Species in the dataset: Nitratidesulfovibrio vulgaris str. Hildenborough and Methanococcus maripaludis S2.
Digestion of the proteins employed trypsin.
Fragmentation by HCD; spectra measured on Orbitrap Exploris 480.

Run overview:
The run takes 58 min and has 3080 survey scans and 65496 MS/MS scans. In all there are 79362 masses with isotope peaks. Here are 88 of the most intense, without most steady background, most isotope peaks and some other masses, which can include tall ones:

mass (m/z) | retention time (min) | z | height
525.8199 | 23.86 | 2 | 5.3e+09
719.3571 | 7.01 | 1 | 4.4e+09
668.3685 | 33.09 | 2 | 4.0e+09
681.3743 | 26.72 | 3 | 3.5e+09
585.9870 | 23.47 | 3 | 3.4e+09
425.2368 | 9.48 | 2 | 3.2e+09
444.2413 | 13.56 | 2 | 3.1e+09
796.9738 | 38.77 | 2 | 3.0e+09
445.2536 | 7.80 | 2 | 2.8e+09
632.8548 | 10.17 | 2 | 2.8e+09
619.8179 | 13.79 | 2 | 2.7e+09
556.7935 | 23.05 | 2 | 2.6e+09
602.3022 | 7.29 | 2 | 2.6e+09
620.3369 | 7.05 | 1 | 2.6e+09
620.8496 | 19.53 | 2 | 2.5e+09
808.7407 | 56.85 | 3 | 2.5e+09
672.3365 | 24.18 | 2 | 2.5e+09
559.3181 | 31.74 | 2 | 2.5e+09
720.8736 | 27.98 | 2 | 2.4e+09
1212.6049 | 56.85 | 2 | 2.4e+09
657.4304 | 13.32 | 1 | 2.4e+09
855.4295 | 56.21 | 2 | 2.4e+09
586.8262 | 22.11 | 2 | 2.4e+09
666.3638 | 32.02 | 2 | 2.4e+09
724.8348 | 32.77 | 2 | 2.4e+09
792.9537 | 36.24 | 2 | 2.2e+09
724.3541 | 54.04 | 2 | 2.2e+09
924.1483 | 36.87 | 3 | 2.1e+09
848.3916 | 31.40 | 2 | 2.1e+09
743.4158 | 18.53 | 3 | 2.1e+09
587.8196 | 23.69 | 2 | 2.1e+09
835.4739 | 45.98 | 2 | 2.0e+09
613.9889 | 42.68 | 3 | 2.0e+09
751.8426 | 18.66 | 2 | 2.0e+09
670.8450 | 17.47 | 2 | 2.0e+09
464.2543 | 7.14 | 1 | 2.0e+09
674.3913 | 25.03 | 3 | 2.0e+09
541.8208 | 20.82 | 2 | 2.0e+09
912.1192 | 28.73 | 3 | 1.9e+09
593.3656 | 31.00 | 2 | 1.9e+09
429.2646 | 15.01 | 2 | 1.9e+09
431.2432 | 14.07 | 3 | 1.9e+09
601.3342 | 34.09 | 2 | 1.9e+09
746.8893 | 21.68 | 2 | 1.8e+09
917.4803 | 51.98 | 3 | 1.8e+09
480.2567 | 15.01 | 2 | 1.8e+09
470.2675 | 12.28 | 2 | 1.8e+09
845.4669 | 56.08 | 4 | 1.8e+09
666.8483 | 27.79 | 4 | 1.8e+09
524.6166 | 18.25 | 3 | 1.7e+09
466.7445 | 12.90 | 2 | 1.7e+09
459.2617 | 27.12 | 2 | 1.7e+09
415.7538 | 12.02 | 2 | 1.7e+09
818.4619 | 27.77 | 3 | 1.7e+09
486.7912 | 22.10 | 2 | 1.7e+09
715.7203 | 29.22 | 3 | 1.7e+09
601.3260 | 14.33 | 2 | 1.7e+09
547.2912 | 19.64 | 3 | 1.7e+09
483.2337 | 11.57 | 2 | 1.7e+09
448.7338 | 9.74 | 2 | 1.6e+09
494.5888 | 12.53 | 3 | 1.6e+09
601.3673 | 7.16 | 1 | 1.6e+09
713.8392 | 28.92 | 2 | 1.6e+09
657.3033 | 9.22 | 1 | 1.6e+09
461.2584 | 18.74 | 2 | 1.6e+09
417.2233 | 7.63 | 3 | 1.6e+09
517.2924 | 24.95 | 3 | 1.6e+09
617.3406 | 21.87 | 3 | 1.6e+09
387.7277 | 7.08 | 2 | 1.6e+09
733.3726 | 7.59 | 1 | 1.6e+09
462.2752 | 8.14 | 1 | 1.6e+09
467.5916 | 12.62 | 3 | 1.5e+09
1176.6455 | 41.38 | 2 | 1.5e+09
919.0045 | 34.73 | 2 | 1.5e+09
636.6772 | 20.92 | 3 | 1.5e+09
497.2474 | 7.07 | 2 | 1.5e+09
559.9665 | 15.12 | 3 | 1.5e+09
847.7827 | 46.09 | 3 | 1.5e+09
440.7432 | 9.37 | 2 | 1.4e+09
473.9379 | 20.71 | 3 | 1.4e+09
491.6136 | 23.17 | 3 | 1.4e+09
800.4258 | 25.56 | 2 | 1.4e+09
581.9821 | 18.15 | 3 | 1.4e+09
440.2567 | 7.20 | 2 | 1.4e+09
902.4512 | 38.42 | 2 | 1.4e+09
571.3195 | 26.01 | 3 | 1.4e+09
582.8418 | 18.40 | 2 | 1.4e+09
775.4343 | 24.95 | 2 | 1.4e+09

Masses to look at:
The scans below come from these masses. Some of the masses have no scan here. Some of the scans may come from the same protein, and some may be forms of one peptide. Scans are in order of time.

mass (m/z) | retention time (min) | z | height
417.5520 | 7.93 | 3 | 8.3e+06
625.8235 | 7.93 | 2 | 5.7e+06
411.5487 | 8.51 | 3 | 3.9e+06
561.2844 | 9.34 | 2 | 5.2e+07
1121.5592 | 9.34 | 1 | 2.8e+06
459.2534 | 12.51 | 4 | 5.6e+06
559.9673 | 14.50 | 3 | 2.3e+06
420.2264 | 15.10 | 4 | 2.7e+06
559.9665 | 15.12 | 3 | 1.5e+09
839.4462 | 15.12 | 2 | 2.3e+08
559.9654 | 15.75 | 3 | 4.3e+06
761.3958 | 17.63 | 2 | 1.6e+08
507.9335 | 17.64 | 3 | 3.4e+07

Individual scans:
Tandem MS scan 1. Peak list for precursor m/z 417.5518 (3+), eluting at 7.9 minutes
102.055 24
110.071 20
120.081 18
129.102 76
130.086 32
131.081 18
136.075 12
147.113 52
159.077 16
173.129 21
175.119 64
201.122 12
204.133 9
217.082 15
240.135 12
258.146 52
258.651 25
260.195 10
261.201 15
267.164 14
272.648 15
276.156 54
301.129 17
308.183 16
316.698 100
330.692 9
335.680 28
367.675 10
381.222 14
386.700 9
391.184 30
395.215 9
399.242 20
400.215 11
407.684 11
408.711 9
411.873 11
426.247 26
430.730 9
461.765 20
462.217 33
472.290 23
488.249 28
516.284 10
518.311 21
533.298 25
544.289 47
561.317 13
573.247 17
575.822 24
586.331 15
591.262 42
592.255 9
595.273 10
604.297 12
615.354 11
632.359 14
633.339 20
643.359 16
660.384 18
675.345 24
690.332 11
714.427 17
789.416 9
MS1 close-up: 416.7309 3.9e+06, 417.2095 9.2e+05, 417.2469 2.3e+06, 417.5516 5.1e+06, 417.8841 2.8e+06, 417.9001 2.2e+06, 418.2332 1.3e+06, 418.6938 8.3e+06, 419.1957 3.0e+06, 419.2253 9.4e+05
Marked peaks:
mz,ion
147.113,y1
276.156,y2
391.184,y3
462.217,y4
591.262,y5
690.332,y6
561.317,b4
660.384,b5
330.692,b5^2+
789.416,b6
395.215,b6^2+
430.730,b7^2+
488.249,b8^2+
129.102,y1-18
130.086,y1-17
258.146,y2-18
573.247,y5-18
544.289,b4-17
272.648,b4-17^2+
643.359,b5-17
386.700,b6-17^2+
411.873,precursor-17^3+
102.055,immonium E
120.081,immonium F
Sequences that fit:
* KREFVEAN[Deamidated]EK	99%
Source protein: Methyl-coenzyme M reductase subunit alpha (mcrA, Q6LWZ5)

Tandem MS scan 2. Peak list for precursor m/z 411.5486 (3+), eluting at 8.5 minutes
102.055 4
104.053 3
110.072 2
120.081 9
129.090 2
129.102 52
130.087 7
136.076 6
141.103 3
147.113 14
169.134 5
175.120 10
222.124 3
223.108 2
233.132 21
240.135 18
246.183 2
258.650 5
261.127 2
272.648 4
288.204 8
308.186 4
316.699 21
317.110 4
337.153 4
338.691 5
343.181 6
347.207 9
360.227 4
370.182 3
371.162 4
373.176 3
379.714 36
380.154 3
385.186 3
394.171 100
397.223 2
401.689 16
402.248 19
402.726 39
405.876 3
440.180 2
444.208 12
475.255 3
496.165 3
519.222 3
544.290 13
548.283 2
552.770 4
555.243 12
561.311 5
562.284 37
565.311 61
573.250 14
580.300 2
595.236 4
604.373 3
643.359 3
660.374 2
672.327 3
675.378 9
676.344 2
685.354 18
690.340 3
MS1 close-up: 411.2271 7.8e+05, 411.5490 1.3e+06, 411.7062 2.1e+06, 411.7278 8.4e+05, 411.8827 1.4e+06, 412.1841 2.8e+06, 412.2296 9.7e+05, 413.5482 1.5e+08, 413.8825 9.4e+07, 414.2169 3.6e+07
Against scan 1, this peptide measures about 18.01 Da lighter. Shared peaks include scan 1's b4, b5 and y1. Shifted by that mass: scan 1's y3 to 373.176, y4 to 444.208, y5 to 573.250, y6 to 672.327.
Marked peaks:
mz,ion
147.113,y1
373.176,y3
444.208,y4
573.250,y5
672.327,y6
552.770,y9^2+
561.311,b4
660.374,b5
129.102,y1-18
130.087,y1-17
555.243,y5-18
401.689,y7-17^2+
397.223,b3-17
544.290,b4-17
272.648,b4-17^2+
643.359,b5-17
405.876,precursor-17^3+
102.055,immonium E
120.081,immonium F
Sequences that fit:
* KREFVEAN[Ammonia-loss]EK	70%
Source protein: Methyl-coenzyme M reductase subunit alpha (mcrA, Q6LWZ5), if the peptide is right

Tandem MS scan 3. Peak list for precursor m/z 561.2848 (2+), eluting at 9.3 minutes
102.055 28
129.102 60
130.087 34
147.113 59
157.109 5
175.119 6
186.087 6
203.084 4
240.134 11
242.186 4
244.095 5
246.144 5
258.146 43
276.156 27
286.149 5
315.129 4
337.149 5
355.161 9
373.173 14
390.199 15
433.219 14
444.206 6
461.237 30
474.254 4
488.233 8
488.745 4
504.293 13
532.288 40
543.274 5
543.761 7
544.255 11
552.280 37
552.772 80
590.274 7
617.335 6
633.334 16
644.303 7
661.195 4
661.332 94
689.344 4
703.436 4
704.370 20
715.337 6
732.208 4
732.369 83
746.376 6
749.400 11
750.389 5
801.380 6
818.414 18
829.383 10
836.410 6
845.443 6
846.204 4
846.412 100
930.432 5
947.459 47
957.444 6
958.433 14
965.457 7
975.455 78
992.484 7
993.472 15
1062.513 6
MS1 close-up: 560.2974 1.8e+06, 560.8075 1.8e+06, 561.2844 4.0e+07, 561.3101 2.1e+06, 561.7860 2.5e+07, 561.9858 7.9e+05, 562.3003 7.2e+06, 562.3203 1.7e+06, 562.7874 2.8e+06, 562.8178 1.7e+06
Marked peaks:
mz,ion
147.113,y1
276.156,y2
390.199,y3
461.237,y4
590.274,y5
689.344,y6
836.410,y7
965.457,y8
286.149,b2
433.219,b3
532.288,b4
661.332,b5
732.369,b6
846.412,b7
975.455,b8
488.233,b8^2+
129.102,y1-18
130.087,y1-17
258.146,y2-18
373.173,y3-17
444.206,y4-17
818.414,y7-18
644.303,b5-17
715.337,b6-17
829.383,b7-17
957.444,b8-18
958.433,b8-17
504.293,a4
633.334,a5
704.370,a6
947.459,a8
552.280,precursor-18^2+
552.772,precursor-17^2+
186.087,internal-AN
244.095,internal-NE
315.129,internal-EAN
102.055,immonium E
Sequences that fit:
* REFVEANEK	99%
Source protein: Methyl-coenzyme M reductase subunit alpha (mcrA, Q6LWZ5)

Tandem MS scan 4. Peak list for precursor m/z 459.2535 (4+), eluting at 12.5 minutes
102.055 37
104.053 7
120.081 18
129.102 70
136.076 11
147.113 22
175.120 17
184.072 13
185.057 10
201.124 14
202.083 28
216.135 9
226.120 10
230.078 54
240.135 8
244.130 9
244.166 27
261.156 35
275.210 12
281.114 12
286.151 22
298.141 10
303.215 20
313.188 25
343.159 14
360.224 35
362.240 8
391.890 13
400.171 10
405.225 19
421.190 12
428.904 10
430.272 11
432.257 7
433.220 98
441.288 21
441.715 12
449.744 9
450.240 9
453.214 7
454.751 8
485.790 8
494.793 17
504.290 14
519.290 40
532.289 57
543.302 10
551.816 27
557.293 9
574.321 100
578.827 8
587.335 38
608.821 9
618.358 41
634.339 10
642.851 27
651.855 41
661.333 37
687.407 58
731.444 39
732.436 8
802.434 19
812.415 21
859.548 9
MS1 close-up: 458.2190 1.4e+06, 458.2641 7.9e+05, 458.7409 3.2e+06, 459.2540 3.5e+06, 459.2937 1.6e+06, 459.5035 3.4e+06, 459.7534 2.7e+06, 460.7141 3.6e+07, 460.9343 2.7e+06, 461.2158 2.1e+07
Against scan 3, this peptide measures about 712.43 Da heavier. Recurring here: that scan's b2, b3, b4 and b5.
Marked peaks:
mz,ion
175.120,y1
303.215,y2
432.257,y3
519.290,y4
618.358,y5
731.444,y6
430.272,y7^2+
494.793,y8^2+
551.816,y9^2+
587.335,y10^2+
391.890,y10^3+
651.855,y11^2+
286.151,b2
433.220,b3
532.289,b4
661.333,b5
608.821,b10^2+
485.790,y8-18^2+
543.302,y9-17^2+
642.851,y11-18^2+
405.225,a3
504.290,a4
454.751,precursor-18^4+
102.055,immonium E
120.081,immonium F
Sequences that fit:
* REFVEANEKIVSEKR	99%
Source protein: Methyl-coenzyme M reductase subunit alpha (mcrA, Q6LWZ5)

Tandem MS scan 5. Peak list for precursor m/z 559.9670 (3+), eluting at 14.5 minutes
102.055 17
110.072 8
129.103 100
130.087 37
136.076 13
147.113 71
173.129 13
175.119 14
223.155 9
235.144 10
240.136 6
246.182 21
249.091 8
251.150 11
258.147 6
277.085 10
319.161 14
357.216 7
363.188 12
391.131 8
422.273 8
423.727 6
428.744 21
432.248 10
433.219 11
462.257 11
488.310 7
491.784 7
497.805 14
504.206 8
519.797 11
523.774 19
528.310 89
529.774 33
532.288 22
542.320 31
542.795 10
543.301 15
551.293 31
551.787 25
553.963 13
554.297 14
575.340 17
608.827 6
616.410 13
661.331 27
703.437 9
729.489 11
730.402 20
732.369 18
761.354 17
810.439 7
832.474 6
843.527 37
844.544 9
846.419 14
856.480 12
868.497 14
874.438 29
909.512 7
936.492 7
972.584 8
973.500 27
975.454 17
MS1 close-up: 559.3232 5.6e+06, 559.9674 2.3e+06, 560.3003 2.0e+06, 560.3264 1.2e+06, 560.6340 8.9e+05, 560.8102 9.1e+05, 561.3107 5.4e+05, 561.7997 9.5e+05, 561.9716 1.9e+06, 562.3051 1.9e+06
Compared with scan 4, this peptide measures about 156.11 Da lighter. Shared peaks include scan 4's b3, b4, b5 and b10^2+. Moved by the same mass: scan 4's y2 to 147.113 (y1 here), y4 to 363.188 (y3 here), y5 to 462.257 (y4 here), y6 to 575.340 (y5 here).
Marked peaks:
mz,ion
147.113,y1
363.188,y3
462.257,y4
575.340,y5
703.437,y6
832.474,y7
433.219,b3
532.288,b4
661.331,b5
732.369,b6
846.419,b7
975.454,b8
608.827,b10^2+
129.103,y1-18
130.087,y1-17
258.147,y2-18
553.963,precursor-18^3+
554.297,precursor-17^3+
102.055,immonium E
Sequences that fit:
* REFVEANEKIVSEK	99%
Source protein: Methyl-coenzyme M reductase subunit alpha (mcrA, Q6LWZ5)
Probably co-isolated: M[Oxidation]ENLKEIVK (2+, m/z 560.31): y2 246.182, b2 277.085, b3 391.131, y4 488.310, y6 729.489, b6 761.354, y7 843.527, b7 874.438, b8 973.500

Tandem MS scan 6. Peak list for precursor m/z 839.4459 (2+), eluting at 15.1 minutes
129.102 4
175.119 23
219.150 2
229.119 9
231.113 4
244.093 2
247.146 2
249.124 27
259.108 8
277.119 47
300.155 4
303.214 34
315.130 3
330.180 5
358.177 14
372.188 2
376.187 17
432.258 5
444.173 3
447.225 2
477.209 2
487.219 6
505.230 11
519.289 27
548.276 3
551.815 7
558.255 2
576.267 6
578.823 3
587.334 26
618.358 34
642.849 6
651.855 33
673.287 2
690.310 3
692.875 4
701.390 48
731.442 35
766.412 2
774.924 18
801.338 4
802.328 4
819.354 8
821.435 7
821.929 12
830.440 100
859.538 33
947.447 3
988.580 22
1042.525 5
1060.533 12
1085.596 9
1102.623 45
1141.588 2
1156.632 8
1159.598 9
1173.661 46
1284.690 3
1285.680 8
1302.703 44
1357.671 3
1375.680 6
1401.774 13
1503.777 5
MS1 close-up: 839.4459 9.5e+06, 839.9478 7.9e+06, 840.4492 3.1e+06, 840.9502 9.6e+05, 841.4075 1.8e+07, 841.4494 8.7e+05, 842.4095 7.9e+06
Relative to scan 4, the neutral mass is about 156.11 Da lighter. Shared peaks include that scan's y2, y3, y4, y5, y6, y9^2+, y10^2+ and y11^2+. Shifted by that mass: that scan's b3 to 277.119 (b2 here), b4 to 376.187 (b3 here), b5 to 505.230 (b4 here).
Marked peaks:
mz,ion
175.119,y1
303.214,y2
432.258,y3
519.289,y4
618.358,y5
731.442,y6
859.538,y7
988.580,y8
1102.623,y9
551.815,y9^2+
1173.661,y10
587.334,y10^2+
1302.703,y11
651.855,y11^2+
1401.774,y12
701.390,y12^2+
774.924,y13^2+
277.119,b2
376.187,b3
505.230,b4
576.267,b5
690.310,b6
819.354,b7
947.447,b8
1060.533,b9
1159.598,b10
1375.680,b12
1503.777,b13
1085.596,y9-17
1156.632,y10-17
578.823,y10-17^2+
1284.690,y11-18
1285.680,y11-17
642.849,y11-18^2+
692.875,y12-17^2+
766.412,y13-17^2+
259.108,b2-18
358.177,b3-18
487.219,b4-18
558.255,b5-18
673.287,b6-17
801.338,b7-18
802.328,b7-17
1042.525,b9-18
1141.588,b10-18
1357.671,b12-18
249.124,a2
548.276,a5
830.440,precursor-18^2+
219.150,internal-FV-28
229.119,internal-VE
244.093,internal-NE
247.146,internal-FV
300.155,internal-VEA
315.130,internal-EAN
372.188,internal-NEK
444.173,internal-EANE
447.225,internal-FVEA
Sequences that fit:
* EFVEANEKIVSEKR	99%
Source protein: Methyl-coenzyme M reductase subunit alpha (mcrA, Q6LWZ5)

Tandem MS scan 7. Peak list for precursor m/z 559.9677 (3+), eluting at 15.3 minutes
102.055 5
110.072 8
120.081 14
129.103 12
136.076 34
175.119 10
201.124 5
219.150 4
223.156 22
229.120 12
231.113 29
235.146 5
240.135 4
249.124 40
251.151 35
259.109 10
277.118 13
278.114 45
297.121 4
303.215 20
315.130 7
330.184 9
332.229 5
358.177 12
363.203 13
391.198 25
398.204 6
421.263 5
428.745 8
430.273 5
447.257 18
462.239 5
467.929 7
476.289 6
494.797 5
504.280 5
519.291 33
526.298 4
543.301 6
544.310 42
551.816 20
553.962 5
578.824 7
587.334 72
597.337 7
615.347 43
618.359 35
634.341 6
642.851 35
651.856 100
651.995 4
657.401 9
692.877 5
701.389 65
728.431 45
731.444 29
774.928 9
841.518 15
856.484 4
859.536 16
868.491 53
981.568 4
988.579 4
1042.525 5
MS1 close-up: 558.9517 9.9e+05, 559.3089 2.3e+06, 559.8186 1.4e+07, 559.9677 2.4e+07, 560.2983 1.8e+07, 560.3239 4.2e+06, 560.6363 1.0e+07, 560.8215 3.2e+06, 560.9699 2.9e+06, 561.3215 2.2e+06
Same neutral mass as scan 6, in a different charge state and at about the same time. The peaks in common include scan 6's y6, y7, y8, y9^2+, y10^2+, y11^2+, y12^2+ and y13^2+.
Marked peaks:
mz,ion
175.119,y1
303.215,y2
519.291,y4
618.359,y5
731.444,y6
859.536,y7
430.273,y7^2+
988.579,y8
494.797,y8^2+
551.816,y9^2+
587.334,y10^2+
651.856,y11^2+
701.389,y12^2+
467.929,y12^3+
774.928,y13^2+
277.118,b2
421.263,y7-18^2+
543.301,y9-17^2+
578.824,y10-17^2+
642.851,y11-18^2+
692.877,y12-17^2+
259.109,b2-18
358.177,b3-18
1042.525,b9-18
102.055,a1
249.124,a2
553.962,precursor-18^3+
201.124,internal-VE-28
229.120,internal-VE
297.121,internal-EAN-18
315.130,internal-EAN
120.081,immonium F
Sequences that fit:
* EFVEANEKIVSEKR	99%
Source protein: Methyl-coenzyme M reductase subunit alpha (mcrA, Q6LWZ5)

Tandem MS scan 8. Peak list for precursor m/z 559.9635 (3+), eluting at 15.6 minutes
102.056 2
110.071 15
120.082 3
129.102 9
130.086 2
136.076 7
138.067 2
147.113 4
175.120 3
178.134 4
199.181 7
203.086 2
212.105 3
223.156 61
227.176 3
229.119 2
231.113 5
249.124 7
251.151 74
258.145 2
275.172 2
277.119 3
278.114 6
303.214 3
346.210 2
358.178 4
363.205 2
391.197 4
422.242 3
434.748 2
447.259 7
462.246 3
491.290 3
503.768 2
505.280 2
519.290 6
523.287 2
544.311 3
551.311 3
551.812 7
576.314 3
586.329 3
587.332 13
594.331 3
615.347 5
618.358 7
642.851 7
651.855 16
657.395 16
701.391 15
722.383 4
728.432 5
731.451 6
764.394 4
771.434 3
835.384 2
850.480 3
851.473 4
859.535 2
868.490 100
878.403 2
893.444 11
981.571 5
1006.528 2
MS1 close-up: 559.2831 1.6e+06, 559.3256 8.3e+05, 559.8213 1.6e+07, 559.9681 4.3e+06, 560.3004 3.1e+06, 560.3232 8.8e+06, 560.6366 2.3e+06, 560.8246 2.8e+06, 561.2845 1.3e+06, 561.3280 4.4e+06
Same neutral mass as scan 6, in a different charge state. The peaks in common include that scan's y4, y5, y6, y7, y9^2+, y10^2+, y11^2+ and y12^2+.
Marked peaks:
mz,ion
175.120,y1
303.214,y2
519.290,y4
618.358,y5
731.451,y6
859.535,y7
551.812,y9^2+
587.332,y10^2+
651.855,y11^2+
701.391,y12^2+
277.119,b2
642.851,y11-18^2+
358.178,b3-18
102.056,a1
249.124,a2
120.082,immonium F
Sequences that fit:
* EFVEANEKIVSEKR	90%
Source protein: Methyl-coenzyme M reductase subunit alpha (mcrA, Q6LWZ5)
Probably co-isolated: HLPNPLTAQK (2+, m/z 559.82): y1 147.113, b2 251.151, y2 275.172, y3 346.210, y4 447.259, b4 462.246, y6 657.395, y7 771.434, y8 868.490, y9 981.571

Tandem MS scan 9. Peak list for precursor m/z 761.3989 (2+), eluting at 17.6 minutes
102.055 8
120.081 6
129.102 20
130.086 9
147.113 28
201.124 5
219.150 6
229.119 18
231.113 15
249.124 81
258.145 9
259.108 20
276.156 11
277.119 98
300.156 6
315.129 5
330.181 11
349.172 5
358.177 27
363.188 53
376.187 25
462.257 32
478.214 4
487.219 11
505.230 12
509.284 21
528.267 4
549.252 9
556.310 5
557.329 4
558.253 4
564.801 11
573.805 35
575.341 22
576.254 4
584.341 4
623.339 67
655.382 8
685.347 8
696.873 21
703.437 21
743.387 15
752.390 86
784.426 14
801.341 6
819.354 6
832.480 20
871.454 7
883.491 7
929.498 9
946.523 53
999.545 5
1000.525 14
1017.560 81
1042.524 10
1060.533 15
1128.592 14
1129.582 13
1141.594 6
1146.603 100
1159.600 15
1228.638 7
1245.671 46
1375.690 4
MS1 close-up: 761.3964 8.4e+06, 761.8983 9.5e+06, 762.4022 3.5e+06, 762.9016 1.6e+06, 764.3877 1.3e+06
Compared with scan 8, the neutral mass is about 156.09 Da lighter. Shared peaks include that scan's b2. Shifted by that mass, divided by the ion's charge: that scan's y7 to 703.437 (y6 here), y10^2+ to 509.284 (y9^2+ here), y11^2+ to 573.805 (y10^2+ here), y12^2+ to 623.339 (y11^2+ here).
Marked peaks:
mz,ion
147.113,y1
276.156,y2
363.188,y3
462.257,y4
575.341,y5
703.437,y6
832.480,y7
946.523,y8
1017.560,y9
509.284,y9^2+
1146.603,y10
573.805,y10^2+
1245.671,y11
623.339,y11^2+
696.873,y12^2+
277.119,b2
376.187,b3
505.230,b4
819.354,b7
1060.533,b9
1159.600,b10
129.102,y1-18
130.086,y1-17
258.145,y2-18
557.329,y5-18
929.498,y8-17
999.545,y9-18
1000.525,y9-17
1128.592,y10-18
1129.582,y10-17
564.801,y10-18^2+
259.108,b2-18
358.177,b3-18
487.219,b4-18
558.253,b5-18
801.341,b7-18
1042.524,b9-18
1141.594,b10-18
102.055,a1
249.124,a2
752.390,precursor-18^2+
201.124,internal-VE-28
229.119,internal-VE
300.156,internal-VEA
315.129,internal-EAN
120.081,immonium F
Sequences that fit:
* EFVEANEKIVSEK	99%
Source protein: Methyl-coenzyme M reductase subunit alpha (mcrA, Q6LWZ5)

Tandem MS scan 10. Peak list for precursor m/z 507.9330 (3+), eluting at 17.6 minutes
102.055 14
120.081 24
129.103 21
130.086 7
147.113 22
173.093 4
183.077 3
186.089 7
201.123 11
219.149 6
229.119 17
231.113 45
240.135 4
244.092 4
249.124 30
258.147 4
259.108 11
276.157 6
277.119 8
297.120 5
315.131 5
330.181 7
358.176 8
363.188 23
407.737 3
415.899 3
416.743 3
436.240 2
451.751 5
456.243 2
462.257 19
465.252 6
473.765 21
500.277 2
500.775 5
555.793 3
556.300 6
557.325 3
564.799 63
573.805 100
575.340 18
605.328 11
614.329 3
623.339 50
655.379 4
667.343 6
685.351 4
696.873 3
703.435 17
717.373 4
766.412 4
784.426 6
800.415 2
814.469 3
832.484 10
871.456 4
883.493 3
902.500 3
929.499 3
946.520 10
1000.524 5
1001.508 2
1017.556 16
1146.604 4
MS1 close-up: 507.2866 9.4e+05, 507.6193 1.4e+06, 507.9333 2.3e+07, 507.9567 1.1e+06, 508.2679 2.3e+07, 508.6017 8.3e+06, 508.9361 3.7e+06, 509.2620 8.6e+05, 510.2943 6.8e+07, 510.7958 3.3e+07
Same neutral mass as scan 9, at another charge and at about the same time. Recurring here: that scan's y6, y7, y8, y9, y10, y10^2+, y11^2+ and y12^2+.
Marked peaks:
mz,ion
147.113,y1
276.157,y2
363.188,y3
462.257,y4
575.340,y5
703.435,y6
832.484,y7
416.743,y7^2+
946.520,y8
473.765,y8^2+
1017.556,y9
1146.604,y10
573.805,y10^2+
623.339,y11^2+
696.873,y12^2+
277.119,b2
129.103,y1-18
130.086,y1-17
258.147,y2-18
173.093,y3-18^2+
557.325,y5-18
814.469,y7-18
407.737,y7-18^2+
929.499,y8-17
465.252,y8-17^2+
1000.524,y9-17
500.277,y9-18^2+
500.775,y9-17^2+
564.799,y10-18^2+
614.329,y11-18^2+
259.108,b2-18
358.176,b3-18
102.055,a1
249.124,a2
186.089,internal-AN
201.123,internal-VE-28
229.119,internal-VE
244.092,internal-NE
297.120,internal-EAN-18
315.131,internal-EAN
120.081,immonium F
Sequences that fit:
* EFVEANEKIVSEK	99%
Source protein: Methyl-coenzyme M reductase subunit alpha (mcrA, Q6LWZ5)

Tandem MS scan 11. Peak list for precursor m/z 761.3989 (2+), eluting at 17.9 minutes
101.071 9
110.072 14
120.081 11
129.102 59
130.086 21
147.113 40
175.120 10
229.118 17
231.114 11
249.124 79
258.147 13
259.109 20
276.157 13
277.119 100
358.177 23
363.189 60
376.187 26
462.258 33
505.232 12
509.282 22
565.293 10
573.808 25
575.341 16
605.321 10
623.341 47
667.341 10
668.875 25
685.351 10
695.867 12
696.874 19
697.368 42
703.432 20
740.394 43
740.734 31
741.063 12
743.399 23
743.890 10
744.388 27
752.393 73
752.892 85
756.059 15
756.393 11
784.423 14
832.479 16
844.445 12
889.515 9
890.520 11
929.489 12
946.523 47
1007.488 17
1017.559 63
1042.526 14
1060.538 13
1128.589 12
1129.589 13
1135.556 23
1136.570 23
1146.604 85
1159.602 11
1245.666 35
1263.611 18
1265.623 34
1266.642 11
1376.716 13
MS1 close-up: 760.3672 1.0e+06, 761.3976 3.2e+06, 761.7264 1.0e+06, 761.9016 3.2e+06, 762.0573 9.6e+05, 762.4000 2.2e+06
Same precursor as scan 9 and at about the same time. Recurring here: scan 9's y8, y9, y9^2+, y10, y10^2+, y11, y11^2+ and y12^2+.
Marked peaks:
mz,ion
147.113,y1
276.157,y2
363.189,y3
462.258,y4
575.341,y5
703.432,y6
832.479,y7
946.523,y8
1017.559,y9
509.282,y9^2+
1146.604,y10
573.808,y10^2+
1245.666,y11
623.341,y11^2+
696.874,y12^2+
277.119,b2
376.187,b3
505.232,b4
1060.538,b9
1159.602,b10
129.102,y1-18
130.086,y1-17
258.147,y2-18
929.489,y8-17
1128.589,y10-18
565.293,y10-17^2+
259.109,b2-18
358.177,b3-18
1042.526,b9-18
249.124,a2
752.393,precursor-18^2+
229.118,internal-VE
120.081,immonium F
752.892,precursor-18^2+ isotope
1129.589,y10-18 isotope
Sequences that fit:
* EFVEANEKIVSEK	99%
Source protein: Methyl-coenzyme M reductase subunit alpha (mcrA, Q6LWZ5)

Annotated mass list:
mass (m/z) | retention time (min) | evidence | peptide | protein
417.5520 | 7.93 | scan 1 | KREFVEAN[Deamidated]EK | mcrA
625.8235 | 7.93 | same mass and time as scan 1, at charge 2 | KREFVEAN[Deamidated]EK | mcrA
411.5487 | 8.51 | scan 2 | KREFVEAN[Ammonia-loss]EK (uncertain) | mcrA, if the peptide is right
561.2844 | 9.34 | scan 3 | REFVEANEK | mcrA
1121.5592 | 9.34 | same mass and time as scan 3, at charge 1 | REFVEANEK | mcrA
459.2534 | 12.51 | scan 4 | REFVEANEKIVSEKR | mcrA
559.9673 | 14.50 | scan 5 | REFVEANEKIVSEK | mcrA
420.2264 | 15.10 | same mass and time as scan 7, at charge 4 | EFVEANEKIVSEKR | mcrA
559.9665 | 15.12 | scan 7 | EFVEANEKIVSEKR | mcrA
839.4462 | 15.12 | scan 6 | EFVEANEKIVSEKR | mcrA
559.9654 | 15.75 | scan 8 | EFVEANEKIVSEKR | mcrA
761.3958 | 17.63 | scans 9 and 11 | EFVEANEKIVSEK | mcrA
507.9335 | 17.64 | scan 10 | EFVEANEKIVSEK | mcrA

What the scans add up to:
- Scans 1, 3, 4, 5, 6, 7, 8, 9, 10 and 11: 6 peptides of Methyl-coenzyme M reductase subunit alpha (mcrA, Q6LWZ5). These scans cover residues 39-54 of its 553 residues. Scan 2 may belong here too.